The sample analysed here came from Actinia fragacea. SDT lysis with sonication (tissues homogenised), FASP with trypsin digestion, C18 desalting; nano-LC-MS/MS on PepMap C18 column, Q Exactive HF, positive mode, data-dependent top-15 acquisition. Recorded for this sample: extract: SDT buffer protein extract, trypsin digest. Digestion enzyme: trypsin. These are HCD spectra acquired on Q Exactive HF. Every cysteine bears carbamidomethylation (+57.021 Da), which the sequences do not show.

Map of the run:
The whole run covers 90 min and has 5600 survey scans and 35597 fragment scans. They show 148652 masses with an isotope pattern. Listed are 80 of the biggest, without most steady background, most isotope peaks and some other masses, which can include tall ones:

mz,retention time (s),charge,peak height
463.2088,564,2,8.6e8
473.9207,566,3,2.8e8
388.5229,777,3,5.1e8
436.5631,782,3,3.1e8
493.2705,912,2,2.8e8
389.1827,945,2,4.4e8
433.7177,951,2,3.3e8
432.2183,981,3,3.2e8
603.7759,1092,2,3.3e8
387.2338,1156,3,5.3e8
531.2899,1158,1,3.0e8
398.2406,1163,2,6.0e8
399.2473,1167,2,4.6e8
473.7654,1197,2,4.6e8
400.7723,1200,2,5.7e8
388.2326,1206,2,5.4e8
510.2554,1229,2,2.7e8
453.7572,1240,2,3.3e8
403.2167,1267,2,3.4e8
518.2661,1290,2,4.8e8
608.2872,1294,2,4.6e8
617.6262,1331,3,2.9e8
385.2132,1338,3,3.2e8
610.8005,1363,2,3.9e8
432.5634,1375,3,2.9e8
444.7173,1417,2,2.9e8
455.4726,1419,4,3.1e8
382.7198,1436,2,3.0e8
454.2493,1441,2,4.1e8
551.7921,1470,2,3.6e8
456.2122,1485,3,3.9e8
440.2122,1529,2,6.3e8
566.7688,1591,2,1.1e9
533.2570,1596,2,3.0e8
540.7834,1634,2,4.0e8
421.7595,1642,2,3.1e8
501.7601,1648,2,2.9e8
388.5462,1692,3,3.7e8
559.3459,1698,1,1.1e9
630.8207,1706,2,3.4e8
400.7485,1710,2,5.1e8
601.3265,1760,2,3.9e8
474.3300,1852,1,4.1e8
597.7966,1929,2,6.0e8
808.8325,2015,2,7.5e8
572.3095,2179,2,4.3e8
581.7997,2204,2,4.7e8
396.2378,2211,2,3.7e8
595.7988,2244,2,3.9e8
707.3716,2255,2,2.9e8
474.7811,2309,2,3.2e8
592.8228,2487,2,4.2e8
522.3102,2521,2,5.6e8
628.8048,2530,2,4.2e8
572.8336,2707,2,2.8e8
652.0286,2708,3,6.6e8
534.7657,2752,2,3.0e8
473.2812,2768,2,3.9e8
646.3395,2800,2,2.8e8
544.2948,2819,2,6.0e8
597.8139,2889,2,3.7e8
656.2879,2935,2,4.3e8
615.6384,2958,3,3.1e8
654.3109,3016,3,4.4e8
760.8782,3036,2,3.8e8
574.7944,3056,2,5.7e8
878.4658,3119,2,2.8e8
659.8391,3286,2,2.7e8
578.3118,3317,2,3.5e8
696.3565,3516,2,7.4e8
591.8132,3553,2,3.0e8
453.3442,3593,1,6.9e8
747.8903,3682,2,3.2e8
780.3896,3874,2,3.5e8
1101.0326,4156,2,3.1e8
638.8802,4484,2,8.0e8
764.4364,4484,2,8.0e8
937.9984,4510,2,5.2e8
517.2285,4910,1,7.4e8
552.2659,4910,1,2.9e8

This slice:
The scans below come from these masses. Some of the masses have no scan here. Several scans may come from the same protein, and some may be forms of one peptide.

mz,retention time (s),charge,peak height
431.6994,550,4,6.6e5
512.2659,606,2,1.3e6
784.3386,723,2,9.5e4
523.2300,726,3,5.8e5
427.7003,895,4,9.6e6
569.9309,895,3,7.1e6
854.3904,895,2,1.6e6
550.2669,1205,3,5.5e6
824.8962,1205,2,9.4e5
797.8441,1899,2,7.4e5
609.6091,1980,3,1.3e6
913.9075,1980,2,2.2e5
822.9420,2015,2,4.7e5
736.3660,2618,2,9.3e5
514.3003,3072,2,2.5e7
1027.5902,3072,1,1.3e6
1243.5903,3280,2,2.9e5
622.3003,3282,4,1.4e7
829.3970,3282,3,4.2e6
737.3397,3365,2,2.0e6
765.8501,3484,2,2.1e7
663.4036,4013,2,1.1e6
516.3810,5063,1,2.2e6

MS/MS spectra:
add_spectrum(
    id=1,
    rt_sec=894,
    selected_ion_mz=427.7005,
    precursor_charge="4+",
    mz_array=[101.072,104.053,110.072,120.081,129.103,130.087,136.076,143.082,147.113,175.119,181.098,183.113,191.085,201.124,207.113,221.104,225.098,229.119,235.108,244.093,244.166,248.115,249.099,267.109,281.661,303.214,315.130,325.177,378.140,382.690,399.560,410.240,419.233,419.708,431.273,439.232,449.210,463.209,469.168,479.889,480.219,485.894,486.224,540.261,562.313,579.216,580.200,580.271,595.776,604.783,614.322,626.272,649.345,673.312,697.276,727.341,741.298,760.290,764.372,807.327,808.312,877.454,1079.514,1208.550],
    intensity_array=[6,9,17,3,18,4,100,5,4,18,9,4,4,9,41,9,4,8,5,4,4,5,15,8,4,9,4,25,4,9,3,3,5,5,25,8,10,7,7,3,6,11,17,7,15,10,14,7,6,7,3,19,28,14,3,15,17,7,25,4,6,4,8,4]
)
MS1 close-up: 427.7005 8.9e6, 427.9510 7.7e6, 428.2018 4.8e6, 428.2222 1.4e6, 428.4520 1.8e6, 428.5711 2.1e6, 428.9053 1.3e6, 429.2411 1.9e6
Best hit: AYQHESDLDSMQKR (99%)
Source protein: Tropomyosin-2-like (LOC116295717, A0A6P8I3W1, Actinia tenebrosa)
Assignments: 175.119 is y(1), 303.214 is y(2), 431.273 is y(3), 562.313 is y(4), 281.661 is y(4) 2+, 649.345 is y(5), 325.177 is y(5) 2+, 764.372 is y(6), 382.690 is y(6) 2+, 877.454 is y(7), 439.232 is y(7) 2+, 1079.514 is y(9), 540.261 is y(9) 2+, 1208.550 is y(10), 604.783 is y(10) 2+, 673.312 is y(11) 2+, 449.210 is y(11) 3+, 235.108 is b(2), 595.776 is y(10)-H2O 2+, 207.113 is a(2), 201.124 is DL-CO internal, 229.119 is DL internal, 249.099 is HE-H2O internal, 267.109 is HE internal, 469.168 is HESD internal, 101.072 is imm. Q, 104.053 is imm. M, 110.072 is imm. H, 136.076 is imm. Y

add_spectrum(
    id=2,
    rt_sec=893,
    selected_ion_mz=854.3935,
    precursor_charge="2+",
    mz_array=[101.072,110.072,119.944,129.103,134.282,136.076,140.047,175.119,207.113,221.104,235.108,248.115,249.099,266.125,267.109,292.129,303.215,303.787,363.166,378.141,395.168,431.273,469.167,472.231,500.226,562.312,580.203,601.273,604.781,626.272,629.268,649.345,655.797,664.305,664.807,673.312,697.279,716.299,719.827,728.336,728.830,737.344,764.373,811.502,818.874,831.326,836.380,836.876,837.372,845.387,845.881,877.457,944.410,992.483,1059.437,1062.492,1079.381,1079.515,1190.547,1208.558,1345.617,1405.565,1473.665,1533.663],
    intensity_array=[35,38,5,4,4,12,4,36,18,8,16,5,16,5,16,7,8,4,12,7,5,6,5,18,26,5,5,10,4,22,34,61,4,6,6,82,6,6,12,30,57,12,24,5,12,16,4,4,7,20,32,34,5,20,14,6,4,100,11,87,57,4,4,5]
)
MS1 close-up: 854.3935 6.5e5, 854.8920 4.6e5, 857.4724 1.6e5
The same neutral mass as scan 1, in a different charge state and at about the same time. Shared peaks include that scan's y(4), y(5), y(6), y(7), y(9), y(10), y(10) 2+ and y(11) 2+.
Best hit: AYQHESDLDSMQKR (99%)
Source protein: Tropomyosin-2-like (LOC116295717, A0A6P8I3W1, Actinia tenebrosa)
Assignments: 175.119 is y(1), 303.215 is y(2), 431.273 is y(3), 562.312 is y(4), 649.345 is y(5), 764.373 is y(6), 877.457 is y(7), 992.483 is y(8), 1079.515 is y(9), 1208.558 is y(10), 604.781 is y(10) 2+, 1345.617 is y(11), 673.312 is y(11) 2+, 1473.665 is y(12), 737.344 is y(12) 2+, 818.874 is y(13) 2+, 235.108 is b(2), 363.166 is b(3), 500.226 is b(4), 629.268 is b(5), 716.299 is b(6), 831.326 is b(7), 944.410 is b(8), 1059.437 is b(9), 1405.565 is b(12), 1533.663 is b(13), 1062.492 is y(9)-NH3, 1190.547 is y(10)-H2O, 664.305 is y(11)-H2O 2+, 728.336 is y(12)-H2O 2+, 728.830 is y(12)-NH3 2+, 207.113 is a(2), 472.231 is a(4), 601.273 is a(5), 845.387 is precursor-H2O 2+, 845.881 is precursor-NH3 2+, 249.099 is HE-H2O internal, 266.125 is QH internal, 267.109 is HE internal, 292.129 is YQ internal, 395.168 is QHE internal, 469.167 is HESD internal, 101.072 is imm. Q, 110.072 is imm. H, 136.076 is imm. Y, 664.807 is y(11)-H2O 2+ isotope

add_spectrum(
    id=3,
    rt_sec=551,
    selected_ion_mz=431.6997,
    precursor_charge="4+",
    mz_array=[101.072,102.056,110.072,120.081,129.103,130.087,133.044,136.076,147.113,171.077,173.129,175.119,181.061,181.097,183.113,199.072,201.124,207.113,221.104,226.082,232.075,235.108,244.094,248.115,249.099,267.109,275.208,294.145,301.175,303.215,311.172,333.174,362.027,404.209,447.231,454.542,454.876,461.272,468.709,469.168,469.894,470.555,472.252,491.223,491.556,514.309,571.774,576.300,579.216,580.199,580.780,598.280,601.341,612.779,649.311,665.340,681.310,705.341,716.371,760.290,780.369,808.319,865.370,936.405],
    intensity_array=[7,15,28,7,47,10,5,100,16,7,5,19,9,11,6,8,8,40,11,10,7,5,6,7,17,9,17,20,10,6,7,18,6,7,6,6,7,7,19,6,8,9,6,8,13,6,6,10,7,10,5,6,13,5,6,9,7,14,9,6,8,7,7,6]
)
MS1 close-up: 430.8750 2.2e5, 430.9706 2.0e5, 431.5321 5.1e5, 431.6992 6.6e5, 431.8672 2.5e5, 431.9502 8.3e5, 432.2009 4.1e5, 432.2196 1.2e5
Against scan 1, this peptide measures about 16.00 Da heavier. The peaks in common include scan 1's b(2), y(1) and y(2). Shifted by that mass, divided by the ion's charge: that scan's y(5) to 665.340, y(5) 2+ to 333.174, y(6) to 780.369, y(7) 2+ to 447.231, y(10) 2+ to 612.779.
Best hit: AYQHESDLDSM[Oxidation]QKR (99%)
Source protein: Tropomyosin-2-like (LOC116295717, A0A6P8I3W1, Actinia tenebrosa)
Assignments: 175.119 is y(1), 303.215 is y(2), 665.340 is y(5), 333.174 is y(5) 2+, 780.369 is y(6), 447.231 is y(7) 2+, 612.779 is y(10) 2+, 681.310 is y(11) 2+, 454.542 is y(11) 3+, 235.108 is b(2), 514.309 is y(4)-CH4SO, 601.341 is y(5)-CH4SO, 301.175 is y(5)-CH4SO 2+, 716.371 is y(6)-CH4SO, 580.780 is y(10)-CH4SO 2+, 649.311 is y(11)-CH4SO 2+, 207.113 is a(2), 469.168 is HESD internal, 101.072 is imm. Q, 102.056 is imm. E, 110.072 is imm. H, 136.076 is imm. Y, 454.876 is y(11) 3+ isotope

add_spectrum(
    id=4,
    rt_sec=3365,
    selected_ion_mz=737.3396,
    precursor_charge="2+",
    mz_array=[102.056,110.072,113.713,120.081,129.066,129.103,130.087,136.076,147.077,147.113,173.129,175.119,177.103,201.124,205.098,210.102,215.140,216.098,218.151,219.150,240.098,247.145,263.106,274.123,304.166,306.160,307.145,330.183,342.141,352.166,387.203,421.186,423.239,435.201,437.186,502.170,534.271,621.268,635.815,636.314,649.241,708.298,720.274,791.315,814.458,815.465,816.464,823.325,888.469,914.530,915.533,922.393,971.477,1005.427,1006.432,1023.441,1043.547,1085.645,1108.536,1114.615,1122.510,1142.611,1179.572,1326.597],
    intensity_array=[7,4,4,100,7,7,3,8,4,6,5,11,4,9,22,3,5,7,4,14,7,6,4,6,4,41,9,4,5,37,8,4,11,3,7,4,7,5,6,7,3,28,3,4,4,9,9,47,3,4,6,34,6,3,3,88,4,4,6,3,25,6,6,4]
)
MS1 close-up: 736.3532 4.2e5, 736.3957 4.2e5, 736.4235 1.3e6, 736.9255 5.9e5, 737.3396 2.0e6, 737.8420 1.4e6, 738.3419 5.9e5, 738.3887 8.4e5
Best hit: FGFVTVDSAEDMR (99%)
Source protein: Glycine-rich RNA-binding protein-like isoform X1 (LOC116299049, A0A6P8I4P7, Actinia tenebrosa)
Assignments: 175.119 is y(1), 306.160 is y(2), 421.186 is y(3), 621.268 is y(5), 708.298 is y(6), 823.325 is y(7), 922.393 is y(8), 1023.441 is y(9), 1122.510 is y(10), 1326.597 is y(12), 205.098 is b(2), 352.166 is b(3), 1005.427 is y(9)-H2O, 534.271 is b(5)-H2O, 177.103 is a(2), 173.129 is VT-CO internal, 201.124 is VT internal, 219.150 is FV-CO internal, 247.145 is FV internal, 304.166 is GFV internal, 102.056 is imm. E, 120.081 is imm. F, 1006.432 is y(9)-H2O isotope

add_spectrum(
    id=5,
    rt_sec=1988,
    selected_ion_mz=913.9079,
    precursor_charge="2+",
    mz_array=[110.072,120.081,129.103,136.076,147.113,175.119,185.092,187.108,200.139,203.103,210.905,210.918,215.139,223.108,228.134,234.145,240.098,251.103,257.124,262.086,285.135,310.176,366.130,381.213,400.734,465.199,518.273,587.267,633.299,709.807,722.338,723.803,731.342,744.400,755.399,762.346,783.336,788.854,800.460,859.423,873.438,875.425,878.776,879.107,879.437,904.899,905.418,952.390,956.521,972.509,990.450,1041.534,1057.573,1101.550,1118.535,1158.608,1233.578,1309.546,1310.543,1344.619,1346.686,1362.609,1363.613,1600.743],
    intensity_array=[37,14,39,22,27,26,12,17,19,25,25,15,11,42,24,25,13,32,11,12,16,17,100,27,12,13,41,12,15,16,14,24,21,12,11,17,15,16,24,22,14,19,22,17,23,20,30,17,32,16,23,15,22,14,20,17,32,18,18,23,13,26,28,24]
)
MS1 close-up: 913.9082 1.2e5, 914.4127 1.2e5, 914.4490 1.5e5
Best hit: SYDVEDKDLEDHFSK (99%)
Source protein: Glycine-rich RNA-binding protein-like isoform X1 (LOC116299049, A0A6P8I4P7, Actinia tenebrosa)
Assignments: 147.113 is y(1), 234.145 is y(2), 381.213 is y(3), 518.273 is y(4), 633.299 is y(5), 762.346 is y(6), 875.425 is y(7), 990.450 is y(8), 1233.578 is y(10), 1362.609 is y(11), 731.342 is y(12) 2+, 788.854 is y(13) 2+, 251.103 is b(2), 366.130 is b(3), 465.199 is b(4), 952.390 is b(8), 1309.546 is b(11), 723.803 is b(12) 2+, 129.103 is y(1)-H2O, 1344.619 is y(11)-H2O, 722.338 is y(12)-H2O 2+, 223.108 is a(2), 904.899 is precursor-H2O 2+, 285.135 is HF internal, 110.072 is imm. H, 120.081 is imm. F, 136.076 is imm. Y, 1310.543 is b(11) isotope, 1363.613 is y(11) isotope

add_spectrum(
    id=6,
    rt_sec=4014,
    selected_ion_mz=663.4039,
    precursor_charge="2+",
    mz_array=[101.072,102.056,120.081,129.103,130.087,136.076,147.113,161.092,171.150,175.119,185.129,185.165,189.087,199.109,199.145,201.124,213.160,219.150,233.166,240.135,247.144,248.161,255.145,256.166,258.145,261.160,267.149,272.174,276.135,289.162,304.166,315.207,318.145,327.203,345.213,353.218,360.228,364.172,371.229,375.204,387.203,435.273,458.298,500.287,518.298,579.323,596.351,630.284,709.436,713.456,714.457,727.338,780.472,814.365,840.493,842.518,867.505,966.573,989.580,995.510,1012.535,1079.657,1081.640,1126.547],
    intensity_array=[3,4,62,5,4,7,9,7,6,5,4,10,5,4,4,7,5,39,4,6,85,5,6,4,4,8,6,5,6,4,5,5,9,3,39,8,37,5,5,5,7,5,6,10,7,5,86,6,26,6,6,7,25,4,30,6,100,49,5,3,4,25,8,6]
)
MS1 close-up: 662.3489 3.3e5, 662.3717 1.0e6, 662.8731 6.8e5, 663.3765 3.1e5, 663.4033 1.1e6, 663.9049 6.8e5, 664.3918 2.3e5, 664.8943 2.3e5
Best hit: VFLVSALPGGLPR (99%)
Source protein: Uncharacterized protein LOC116287108 (LOC116287108, A0A6P8HA61, Actinia tenebrosa)
Assignments: 175.119 is y(1), 272.174 is y(2), 596.351 is y(6), 709.436 is y(7), 780.472 is y(8), 867.505 is y(9), 966.573 is y(10), 1079.657 is y(11), 247.144 is b(2), 360.228 is b(3), 255.145 is y(2)-NH3, 579.323 is y(6)-NH3, 219.150 is a(2), 185.129 is AL internal, 185.165 is LV-CO internal, 213.160 is LV internal, 233.166 is FL-CO internal, 240.135 is VSA-H2O internal, 258.145 is VSA internal, 261.160 is FL internal, 371.229 is LVSA internal, 120.081 is imm. F

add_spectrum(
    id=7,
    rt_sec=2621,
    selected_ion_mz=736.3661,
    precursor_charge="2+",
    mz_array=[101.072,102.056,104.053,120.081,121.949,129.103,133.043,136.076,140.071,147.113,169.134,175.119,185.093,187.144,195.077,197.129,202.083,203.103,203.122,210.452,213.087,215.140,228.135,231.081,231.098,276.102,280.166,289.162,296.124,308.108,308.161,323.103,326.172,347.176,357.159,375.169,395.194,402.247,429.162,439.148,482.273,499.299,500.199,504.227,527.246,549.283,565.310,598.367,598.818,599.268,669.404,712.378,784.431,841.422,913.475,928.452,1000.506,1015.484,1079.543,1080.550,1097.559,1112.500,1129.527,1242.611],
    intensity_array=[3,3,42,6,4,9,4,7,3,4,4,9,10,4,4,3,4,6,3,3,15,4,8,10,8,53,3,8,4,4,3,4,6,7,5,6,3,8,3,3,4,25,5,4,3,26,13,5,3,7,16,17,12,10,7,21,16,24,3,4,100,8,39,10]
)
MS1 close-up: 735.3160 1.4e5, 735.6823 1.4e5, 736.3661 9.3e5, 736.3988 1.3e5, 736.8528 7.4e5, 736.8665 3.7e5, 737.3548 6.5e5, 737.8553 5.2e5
Best hit: SGMVPSEDAVPNIR (99%)
Source protein: Uncharacterized protein LOC116287108 (LOC116287108, A0A6P8HA61, Actinia tenebrosa)
Assignments: 175.119 is y(1), 402.247 is y(3), 499.299 is y(4), 598.367 is y(5), 669.404 is y(6), 784.431 is y(7), 913.475 is y(8), 1000.506 is y(9), 1097.559 is y(10), 549.283 is y(10) 2+, 598.818 is y(11) 2+, 276.102 is b(3), 375.169 is b(4), 482.273 is y(4)-NH3, 1079.543 is y(10)-H2O, 357.159 is b(4)-H2O, 347.176 is a(4), 169.134 is VP-CO internal, 185.093 is PS internal, 197.129 is VP internal, 228.135 is NI internal, 429.162 is PSED internal, 500.199 is PSEDA internal, 599.268 is PSEDAV internal, 102.056 is imm. E, 104.053 is imm. M, 1080.550 is y(10)-H2O isotope

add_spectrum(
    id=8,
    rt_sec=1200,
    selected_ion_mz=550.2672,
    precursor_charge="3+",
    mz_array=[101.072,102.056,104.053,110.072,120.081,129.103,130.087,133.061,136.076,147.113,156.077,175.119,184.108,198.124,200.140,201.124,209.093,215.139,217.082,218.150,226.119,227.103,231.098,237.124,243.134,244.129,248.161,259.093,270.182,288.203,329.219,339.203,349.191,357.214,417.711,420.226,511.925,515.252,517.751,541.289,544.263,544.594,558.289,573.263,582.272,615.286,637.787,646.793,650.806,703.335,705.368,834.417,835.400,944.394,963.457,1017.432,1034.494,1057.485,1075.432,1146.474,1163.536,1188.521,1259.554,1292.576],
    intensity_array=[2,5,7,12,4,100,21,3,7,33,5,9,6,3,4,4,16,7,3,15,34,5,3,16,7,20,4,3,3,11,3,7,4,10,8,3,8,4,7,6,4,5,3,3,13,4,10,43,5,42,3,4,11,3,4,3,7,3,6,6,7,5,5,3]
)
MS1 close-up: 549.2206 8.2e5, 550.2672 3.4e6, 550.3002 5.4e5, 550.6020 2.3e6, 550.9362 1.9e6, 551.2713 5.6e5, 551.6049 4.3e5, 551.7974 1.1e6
Best hit: DKIEEAEEREAMAK (99%)
Source protein: Tropomyosin-2-like (LOC116295717, A0A6P8I3W1, Actinia tenebrosa)
Assignments: 147.113 is y(1), 218.150 is y(2), 349.191 is y(3), 420.226 is y(4), 705.368 is y(6), 834.417 is y(7), 417.711 is y(7) 2+, 963.457 is y(8), 1034.494 is y(9), 517.751 is y(9) 2+, 1163.536 is y(10), 582.272 is y(10) 2+, 1292.576 is y(11), 646.793 is y(11) 2+, 703.335 is y(12) 2+, 511.925 is y(13) 3+, 244.129 is b(2), 357.214 is b(3), 615.286 is b(10) 2+, 650.806 is b(11) 2+, 129.103 is y(1)-H2O, 130.087 is y(1)-NH3, 200.140 is y(2)-H2O, 201.124 is y(2)-NH3, 573.263 is y(10)-H2O 2+, 637.787 is y(11)-H2O 2+, 226.119 is b(2)-H2O, 227.103 is b(2)-NH3, 339.203 is b(3)-H2O, 329.219 is a(3), 544.263 is precursor-H2O 3+, 544.594 is precursor-NH3 3+, 215.139 is IE-CO internal, 231.098 is EE-CO internal, 243.134 is IE internal, 259.093 is EE internal, 102.056 is imm. E, 104.053 is imm. M

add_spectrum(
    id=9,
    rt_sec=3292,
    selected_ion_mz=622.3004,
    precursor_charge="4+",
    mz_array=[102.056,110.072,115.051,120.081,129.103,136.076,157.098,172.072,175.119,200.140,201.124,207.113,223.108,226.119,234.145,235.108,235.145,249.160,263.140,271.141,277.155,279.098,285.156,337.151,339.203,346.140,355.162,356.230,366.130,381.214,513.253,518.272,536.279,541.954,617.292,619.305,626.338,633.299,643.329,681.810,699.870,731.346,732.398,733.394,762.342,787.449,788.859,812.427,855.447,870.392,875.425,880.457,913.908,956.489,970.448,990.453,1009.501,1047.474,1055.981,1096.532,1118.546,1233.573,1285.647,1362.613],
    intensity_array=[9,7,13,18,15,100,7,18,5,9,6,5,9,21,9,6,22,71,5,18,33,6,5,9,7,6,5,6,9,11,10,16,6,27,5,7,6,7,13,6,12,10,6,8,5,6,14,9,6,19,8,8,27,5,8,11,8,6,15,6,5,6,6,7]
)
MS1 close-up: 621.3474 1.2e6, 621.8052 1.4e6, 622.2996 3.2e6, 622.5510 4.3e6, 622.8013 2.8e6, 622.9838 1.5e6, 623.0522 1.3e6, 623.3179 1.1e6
Compared with scan 5, the neutral mass is about 659.37 Da heavier. Recurring here: scan 5's y(5), y(6), y(7), y(8), y(10), y(11), y(12) 2+ and y(13) 2+.
Best hit: IYVGNLSYDVEDKDLEDHFSK (99%)
Source protein: Glycine-rich RNA-binding protein-like isoform X1 (LOC116299049, A0A6P8I4P7, Actinia tenebrosa)
Assignments: 234.145 is y(2), 381.214 is y(3), 518.272 is y(4), 633.299 is y(5), 762.342 is y(6), 875.425 is y(7), 990.453 is y(8), 1118.546 is y(9), 1233.573 is y(10), 617.292 is y(10) 2+, 1362.613 is y(11), 681.810 is y(11) 2+, 731.346 is y(12) 2+, 788.859 is y(13) 2+, 870.392 is y(14) 2+, 913.908 is y(15) 2+, 970.448 is y(16) 2+, 1055.981 is y(18) 2+, 277.155 is b(2), 129.103 is y(1)-H2O, 1047.474 is y(18)-NH3 2+, 249.160 is a(2), 157.098 is VG internal, 172.072 is GN internal, 201.124 is LS internal, 207.113 is FS-CO internal, 235.108 is FS internal, 235.145 is YV-CO internal, 263.140 is YV internal, 271.141 is VGN internal, 279.098 is YD internal, 285.156 is GNL internal, 366.130 is SYD internal, 102.056 is imm. E, 110.072 is imm. H, 120.081 is imm. F, 136.076 is imm. Y

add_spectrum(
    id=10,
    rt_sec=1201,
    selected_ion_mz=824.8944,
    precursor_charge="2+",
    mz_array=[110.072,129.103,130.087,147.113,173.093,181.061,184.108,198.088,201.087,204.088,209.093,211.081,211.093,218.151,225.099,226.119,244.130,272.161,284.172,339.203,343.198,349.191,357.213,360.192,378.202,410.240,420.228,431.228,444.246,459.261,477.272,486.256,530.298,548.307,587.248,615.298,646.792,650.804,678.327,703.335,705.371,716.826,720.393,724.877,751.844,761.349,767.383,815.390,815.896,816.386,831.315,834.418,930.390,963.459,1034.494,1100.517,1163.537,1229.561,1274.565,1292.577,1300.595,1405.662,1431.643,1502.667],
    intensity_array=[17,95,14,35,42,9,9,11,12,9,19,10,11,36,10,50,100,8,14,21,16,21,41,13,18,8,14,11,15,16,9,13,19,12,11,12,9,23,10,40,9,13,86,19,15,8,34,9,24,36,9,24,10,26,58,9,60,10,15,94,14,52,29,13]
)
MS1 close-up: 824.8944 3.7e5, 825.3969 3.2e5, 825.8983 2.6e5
The same neutral mass as scan 8, in a different charge state and at about the same time. Recurring here: that scan's y(6), y(7), y(8), y(9), y(10), y(11), y(11) 2+ and y(12) 2+.
Best hit: DKIEEAEEREAMAK (99%)
Source protein: Tropomyosin-2-like (LOC116295717, A0A6P8I3W1, Actinia tenebrosa)
Assignments: 147.113 is y(1), 218.151 is y(2), 349.191 is y(3), 420.228 is y(4), 705.371 is y(6), 834.418 is y(7), 963.459 is y(8), 1034.494 is y(9), 1163.537 is y(10), 1292.577 is y(11), 646.792 is y(11) 2+, 1405.662 is y(12), 703.335 is y(12) 2+, 767.383 is y(13) 2+, 244.130 is b(2), 357.213 is b(3), 486.256 is b(4), 615.298 is b(5), 1100.517 is b(9), 1229.561 is b(10), 1300.595 is b(11), 650.804 is b(11) 2+, 1431.643 is b(12), 1502.667 is b(13), 751.844 is b(13) 2+, 129.103 is y(1)-H2O, 130.087 is y(1)-NH3, 1274.565 is y(11)-H2O, 226.119 is b(2)-H2O, 339.203 is b(3)-H2O, 815.896 is precursor-H2O 2+, 816.386 is precursor-NH3 2+, 173.093 is EA-CO internal, 201.087 is EA internal

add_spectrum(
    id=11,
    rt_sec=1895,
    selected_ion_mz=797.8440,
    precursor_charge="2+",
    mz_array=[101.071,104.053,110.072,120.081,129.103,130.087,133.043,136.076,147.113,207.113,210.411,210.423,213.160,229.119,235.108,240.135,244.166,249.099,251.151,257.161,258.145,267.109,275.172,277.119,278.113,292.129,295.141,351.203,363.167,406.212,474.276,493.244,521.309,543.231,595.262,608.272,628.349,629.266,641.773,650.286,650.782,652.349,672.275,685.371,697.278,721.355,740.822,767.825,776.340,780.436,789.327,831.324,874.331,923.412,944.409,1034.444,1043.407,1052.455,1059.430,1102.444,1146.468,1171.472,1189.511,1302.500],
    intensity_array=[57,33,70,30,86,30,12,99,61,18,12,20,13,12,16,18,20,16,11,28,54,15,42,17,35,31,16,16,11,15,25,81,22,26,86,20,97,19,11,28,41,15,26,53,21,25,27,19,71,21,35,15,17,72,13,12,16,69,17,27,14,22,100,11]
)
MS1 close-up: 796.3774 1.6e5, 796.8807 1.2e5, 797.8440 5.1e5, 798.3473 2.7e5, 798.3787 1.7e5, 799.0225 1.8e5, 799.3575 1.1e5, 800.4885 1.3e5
Best hit: [Carbamyl]-AYQHESDLDSMQK (85%)
Source protein: Tropomyosin-2-like (LOC116295717, A0A6P8I3W1, Actinia tenebrosa)
Assignments: 147.113 is y(1), 275.172 is y(2), 406.212 is y(3), 493.244 is y(4), 608.272 is y(5), 721.355 is y(6), 923.412 is y(8), 1052.455 is y(9), 1189.511 is y(10), 595.262 is y(10) 2+, 740.822 is y(12) 2+, 278.113 is b(2), 543.231 is b(4), 672.275 is b(5), 874.331 is b(7), 1102.444 is b(9), 129.103 is y(1)-H2O, 130.087 is y(1)-NH3, 257.161 is y(2)-H2O, 258.145 is y(2)-NH3, 1034.444 is y(9)-H2O, 650.286 is y(11)-H2O 2+, 650.782 is y(11)-NH3 2+, 1171.472 is b(10)-H2O, 1302.500 is b(11)-H2O, 789.327 is precursor-NH3 2+, 229.119 is DL internal, 249.099 is HE-H2O internal, 267.109 is HE internal, 292.129 is YQ internal, 101.071 is imm. Q, 104.053 is imm. M, 110.072 is imm. H, 136.076 is imm. Y

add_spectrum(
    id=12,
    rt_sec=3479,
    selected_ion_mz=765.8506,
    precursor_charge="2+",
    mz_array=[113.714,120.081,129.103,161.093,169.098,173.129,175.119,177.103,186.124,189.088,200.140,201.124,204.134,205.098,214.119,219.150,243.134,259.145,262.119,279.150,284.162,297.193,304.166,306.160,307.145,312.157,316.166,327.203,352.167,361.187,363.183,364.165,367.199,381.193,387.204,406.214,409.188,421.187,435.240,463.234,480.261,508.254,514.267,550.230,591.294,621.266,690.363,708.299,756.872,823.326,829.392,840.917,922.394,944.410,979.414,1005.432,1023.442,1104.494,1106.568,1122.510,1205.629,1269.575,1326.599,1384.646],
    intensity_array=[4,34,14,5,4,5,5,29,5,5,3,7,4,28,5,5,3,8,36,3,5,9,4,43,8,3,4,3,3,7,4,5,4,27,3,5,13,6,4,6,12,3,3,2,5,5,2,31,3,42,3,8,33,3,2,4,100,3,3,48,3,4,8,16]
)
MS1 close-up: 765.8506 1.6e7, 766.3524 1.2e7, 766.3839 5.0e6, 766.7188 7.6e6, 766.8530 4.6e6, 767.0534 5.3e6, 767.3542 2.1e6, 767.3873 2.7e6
Against scan 4, the neutral mass is about 57.02 Da heavier. Recurring here: scan 4's y(3), y(5), y(6), y(7), y(8), y(9), y(10) and y(12). Moved by the same mass: scan 4's b(2) to 262.119 (b(3) here), b(3) to 409.188 (b(4) here).
Best hit: GFGFVTVDSAEDMR (99%)
Source protein: Glycine-rich RNA-binding protein-like isoform X1 (LOC116299049, A0A6P8I4P7, Actinia tenebrosa)
Assignments: 175.119 is y(1), 306.160 is y(2), 421.187 is y(3), 550.230 is y(4), 621.266 is y(5), 708.299 is y(6), 823.326 is y(7), 922.394 is y(8), 1023.442 is y(9), 1122.510 is y(10), 1269.575 is y(11), 1326.599 is y(12), 205.098 is b(2), 262.119 is b(3), 409.188 is b(4), 508.254 is b(5), 1005.432 is y(9)-H2O, 1104.494 is y(10)-H2O, 591.294 is b(6)-H2O, 690.363 is b(7)-H2O, 177.103 is a(2), 381.193 is a(4), 480.261 is a(5), 173.129 is VT-CO internal, 201.124 is VT internal, 304.166 is GFV internal, 352.167 is FGF internal, 120.081 is imm. F

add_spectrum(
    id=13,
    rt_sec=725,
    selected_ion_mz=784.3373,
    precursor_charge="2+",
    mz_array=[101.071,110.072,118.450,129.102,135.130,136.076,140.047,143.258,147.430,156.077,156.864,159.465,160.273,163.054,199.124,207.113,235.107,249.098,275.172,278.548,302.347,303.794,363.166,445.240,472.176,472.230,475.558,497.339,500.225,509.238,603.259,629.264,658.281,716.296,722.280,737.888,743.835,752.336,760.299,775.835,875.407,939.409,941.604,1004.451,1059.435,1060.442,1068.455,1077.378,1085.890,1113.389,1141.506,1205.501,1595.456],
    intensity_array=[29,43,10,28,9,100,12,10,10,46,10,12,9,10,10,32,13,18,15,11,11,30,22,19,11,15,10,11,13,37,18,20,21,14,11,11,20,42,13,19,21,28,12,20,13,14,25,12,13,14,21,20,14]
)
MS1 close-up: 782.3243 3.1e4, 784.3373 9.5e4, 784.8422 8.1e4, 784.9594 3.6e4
Relative to scan 3, this peptide measures about 156.11 Da lighter. Shared peaks include that scan's b(2). Moved by the same mass, divided by the ion's charge: that scan's y(5) to 509.238 (y(4) here), y(11) 2+ to 603.259 (y(10) 2+ here).
Best hit: AYQHESDLDSM[Oxidation]QK (99%)
Source protein: Tropomyosin-2-like (LOC116295717, A0A6P8I3W1, Actinia tenebrosa)
Assignments: 275.172 is y(2), 509.238 is y(4), 939.409 is y(8), 1068.455 is y(9), 1205.501 is y(10), 603.259 is y(10) 2+, 235.107 is b(2), 363.166 is b(3), 500.225 is b(4), 629.264 is b(5), 716.296 is b(6), 1059.435 is b(9), 129.102 is y(1)-H2O, 445.240 is y(4)-CH4SO, 875.407 is y(8)-CH4SO, 1004.451 is y(9)-CH4SO, 1141.506 is y(10)-CH4SO, 658.281 is y(11)-H2O 2+, 207.113 is a(2), 472.230 is a(4), 752.336 is precursor-CH4SO 2+, 775.835 is precursor-NH3 2+, 101.071 is imm. Q, 110.072 is imm. H, 136.076 is imm. Y, 1060.442 is b(9) isotope

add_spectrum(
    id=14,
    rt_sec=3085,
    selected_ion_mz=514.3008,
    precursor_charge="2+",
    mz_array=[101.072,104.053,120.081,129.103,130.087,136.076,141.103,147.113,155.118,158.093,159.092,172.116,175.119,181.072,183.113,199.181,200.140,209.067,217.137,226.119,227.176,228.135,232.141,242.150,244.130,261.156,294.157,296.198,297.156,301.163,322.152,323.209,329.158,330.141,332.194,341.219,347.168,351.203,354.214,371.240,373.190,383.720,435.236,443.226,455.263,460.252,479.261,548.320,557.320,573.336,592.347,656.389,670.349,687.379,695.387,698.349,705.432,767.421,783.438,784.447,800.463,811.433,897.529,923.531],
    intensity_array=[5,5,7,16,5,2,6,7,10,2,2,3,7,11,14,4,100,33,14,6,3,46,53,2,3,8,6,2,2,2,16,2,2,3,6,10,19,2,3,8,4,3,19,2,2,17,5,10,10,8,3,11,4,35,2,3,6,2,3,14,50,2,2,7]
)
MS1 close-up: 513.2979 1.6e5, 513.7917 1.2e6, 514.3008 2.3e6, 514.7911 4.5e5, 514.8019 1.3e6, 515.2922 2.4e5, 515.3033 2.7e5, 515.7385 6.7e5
Best hit: NIINILN[Deamidated]GR (99%)
Source protein: Uncharacterized protein LOC116289187 (LOC116289187, A0A6P8H6A5, Actinia tenebrosa)
Assignments: 175.119 is y(1), 232.141 is y(2), 347.168 is y(3), 460.252 is y(4), 573.336 is y(5), 687.379 is y(6), 800.463 is y(7), 228.135 is b(2), 341.219 is b(3), 455.263 is b(4), 158.093 is y(1)-NH3, 329.158 is y(3)-H2O, 330.141 is y(3)-NH3, 443.226 is y(4)-NH3, 670.349 is y(6)-NH3, 783.438 is y(7)-NH3, 323.209 is b(3)-H2O, 200.140 is a(2), 199.181 is II-CO internal, 227.176 is II internal

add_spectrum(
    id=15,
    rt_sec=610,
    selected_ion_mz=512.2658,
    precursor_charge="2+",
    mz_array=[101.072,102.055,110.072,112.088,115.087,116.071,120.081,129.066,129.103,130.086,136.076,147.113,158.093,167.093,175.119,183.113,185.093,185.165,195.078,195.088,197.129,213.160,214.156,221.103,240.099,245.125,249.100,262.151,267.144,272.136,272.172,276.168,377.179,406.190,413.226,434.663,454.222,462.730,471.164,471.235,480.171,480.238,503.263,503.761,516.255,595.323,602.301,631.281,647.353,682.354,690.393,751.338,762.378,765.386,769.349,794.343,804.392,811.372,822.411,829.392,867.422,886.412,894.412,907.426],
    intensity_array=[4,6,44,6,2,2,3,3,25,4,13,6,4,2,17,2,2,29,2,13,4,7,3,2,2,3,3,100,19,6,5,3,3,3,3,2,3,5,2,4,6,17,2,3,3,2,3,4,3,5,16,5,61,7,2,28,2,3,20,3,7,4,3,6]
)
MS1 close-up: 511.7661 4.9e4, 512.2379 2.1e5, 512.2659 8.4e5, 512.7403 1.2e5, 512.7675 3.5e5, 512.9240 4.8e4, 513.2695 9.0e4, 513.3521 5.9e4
Best hit: VIYDRDSR (99%)
Source protein: a variant or close relative of Glycine-rich RNA-binding protein-like isoform X1 (LOC116299049, A0A6P8I4P7, Actinia tenebrosa)
Assignments: 175.119 is y(1), 262.151 is y(2), 377.179 is y(3), 267.144 is y(4) 2+, 811.372 is y(6), 406.190 is y(6) 2+, 462.730 is y(7) 2+, 213.160 is b(2), 647.353 is b(5), 762.378 is b(6), 158.093 is y(1)-NH3, 245.125 is y(2)-NH3, 516.255 is y(4)-NH3, 631.281 is y(5)-NH3, 794.343 is y(6)-NH3, 907.426 is y(7)-NH3, 454.222 is y(7)-NH3 2+, 185.165 is a(2), 503.263 is precursor-H2O 2+, 272.136 is DR internal, 112.088 is imm. R-NH3, 136.076 is imm. Y, 503.761 is precursor-H2O 2+ isotope

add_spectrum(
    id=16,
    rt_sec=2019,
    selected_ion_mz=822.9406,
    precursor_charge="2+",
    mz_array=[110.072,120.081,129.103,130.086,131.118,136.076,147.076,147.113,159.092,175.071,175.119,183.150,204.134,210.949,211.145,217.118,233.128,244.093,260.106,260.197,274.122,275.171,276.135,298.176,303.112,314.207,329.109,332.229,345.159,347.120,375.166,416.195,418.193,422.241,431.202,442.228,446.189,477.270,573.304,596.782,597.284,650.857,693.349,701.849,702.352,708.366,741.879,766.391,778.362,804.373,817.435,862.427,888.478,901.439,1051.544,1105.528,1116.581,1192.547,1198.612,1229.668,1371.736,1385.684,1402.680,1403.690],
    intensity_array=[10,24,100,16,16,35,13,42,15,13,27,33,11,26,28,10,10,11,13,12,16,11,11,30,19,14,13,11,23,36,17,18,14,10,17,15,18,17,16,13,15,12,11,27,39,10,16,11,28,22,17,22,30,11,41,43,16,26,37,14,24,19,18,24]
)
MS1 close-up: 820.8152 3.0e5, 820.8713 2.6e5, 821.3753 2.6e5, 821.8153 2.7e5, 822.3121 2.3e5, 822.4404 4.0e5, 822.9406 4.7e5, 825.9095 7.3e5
Best hit: KLPLSPNDSAQAFQK with an M+1 precursor (75%)
Source protein: Cytoplasmic protein NCK2-like (LOC116289953, A0A6P8H8M0, Actinia tenebrosa), if the peptide is right
Assignments: 147.113 is y(1), 275.171 is y(2), 422.241 is y(3), 1105.528 is y(10), 1192.547 is y(11), 596.782 is y(11) 2+, 1402.680 is y(13), 701.849 is y(13) 2+, 129.103 is y(1)-H2O, 130.086 is y(1)-NH3, 1385.684 is y(13)-NH3, 693.349 is y(13)-NH3 2+, 120.081 is imm. F, 597.284 is y(11) 2+ isotope, 702.352 is y(13) 2+ isotope, 1403.690 is y(13) isotope

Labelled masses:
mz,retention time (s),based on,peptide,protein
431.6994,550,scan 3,AYQHESDLDSM[Oxidation]QKR,Tropomyosin-2-like (A0A6P8I3W1)
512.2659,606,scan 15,VIYDRDSR,a variant or close relative of Glycine-rich RNA-binding protein-like isoform X1 (A0A6P8I4P7)
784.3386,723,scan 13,AYQHESDLDSM[Oxidation]QK,Tropomyosin-2-like (A0A6P8I3W1)
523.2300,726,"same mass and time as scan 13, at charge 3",AYQHESDLDSM[Oxidation]QK,Tropomyosin-2-like (A0A6P8I3W1)
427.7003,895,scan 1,AYQHESDLDSMQKR,Tropomyosin-2-like (A0A6P8I3W1)
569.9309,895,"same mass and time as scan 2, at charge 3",AYQHESDLDSMQKR,Tropomyosin-2-like (A0A6P8I3W1)
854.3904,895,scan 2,AYQHESDLDSMQKR,Tropomyosin-2-like (A0A6P8I3W1)
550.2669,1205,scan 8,DKIEEAEEREAMAK,Tropomyosin-2-like (A0A6P8I3W1)
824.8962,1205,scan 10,DKIEEAEEREAMAK,Tropomyosin-2-like (A0A6P8I3W1)
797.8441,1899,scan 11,[Carbamyl]-AYQHESDLDSMQK,Tropomyosin-2-like (A0A6P8I3W1)
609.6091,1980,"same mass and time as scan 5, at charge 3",SYDVEDKDLEDHFSK,Glycine-rich RNA-binding protein-like isoform X1 (A0A6P8I4P7)
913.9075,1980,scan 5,SYDVEDKDLEDHFSK,Glycine-rich RNA-binding protein-like isoform X1 (A0A6P8I4P7)
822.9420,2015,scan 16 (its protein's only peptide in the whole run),KLPLSPNDSAQAFQK with an M+1 precursor (uncertain),"Cytoplasmic protein NCK2-like (A0A6P8H8M0), if the peptide is right (rests on one peptide)"
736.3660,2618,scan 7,SGMVPSEDAVPNIR,Uncharacterized protein LOC116287108 (A0A6P8HA61)
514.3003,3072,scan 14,NIINILN[Deamidated]GR,Uncharacterized protein LOC116289187 (A0A6P8H6A5)
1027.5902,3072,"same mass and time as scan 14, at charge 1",NIINILN[Deamidated]GR,Uncharacterized protein LOC116289187 (A0A6P8H6A5)
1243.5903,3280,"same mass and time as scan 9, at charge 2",IYVGNLSYDVEDKDLEDHFSK,Glycine-rich RNA-binding protein-like isoform X1 (A0A6P8I4P7)
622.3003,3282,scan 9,IYVGNLSYDVEDKDLEDHFSK,Glycine-rich RNA-binding protein-like isoform X1 (A0A6P8I4P7)
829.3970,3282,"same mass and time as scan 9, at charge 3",IYVGNLSYDVEDKDLEDHFSK,Glycine-rich RNA-binding protein-like isoform X1 (A0A6P8I4P7)
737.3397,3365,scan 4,FGFVTVDSAEDMR,Glycine-rich RNA-binding protein-like isoform X1 (A0A6P8I4P7)
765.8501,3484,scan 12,GFGFVTVDSAEDMR,Glycine-rich RNA-binding protein-like isoform X1 (A0A6P8I4P7)
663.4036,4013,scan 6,VFLVSALPGGLPR,Uncharacterized protein LOC116287108 (A0A6P8HA61)
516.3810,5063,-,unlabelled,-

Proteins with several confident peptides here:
- Scans 1, 2, 3, 8, 10, 11 and 13: 3 peptides of Tropomyosin-2-like (LOC116295717, A0A6P8I3W1, Actinia tenebrosa). These scans cover residues 21-34 and 44-57 of its 252 residues.
- Scans 4, 5, 9, 12 and 15: 5 peptides of Glycine-rich RNA-binding protein-like isoform X1 (LOC116299049, A0A6P8I4P7, Actinia tenebrosa) or of its close relatives.
- Scans 6 and 7: 2 peptides of Uncharacterized protein LOC116287108 (LOC116287108, A0A6P8HA61, Actinia tenebrosa). These scans cover residues 430-443 and 780-792 of its 1256 residues.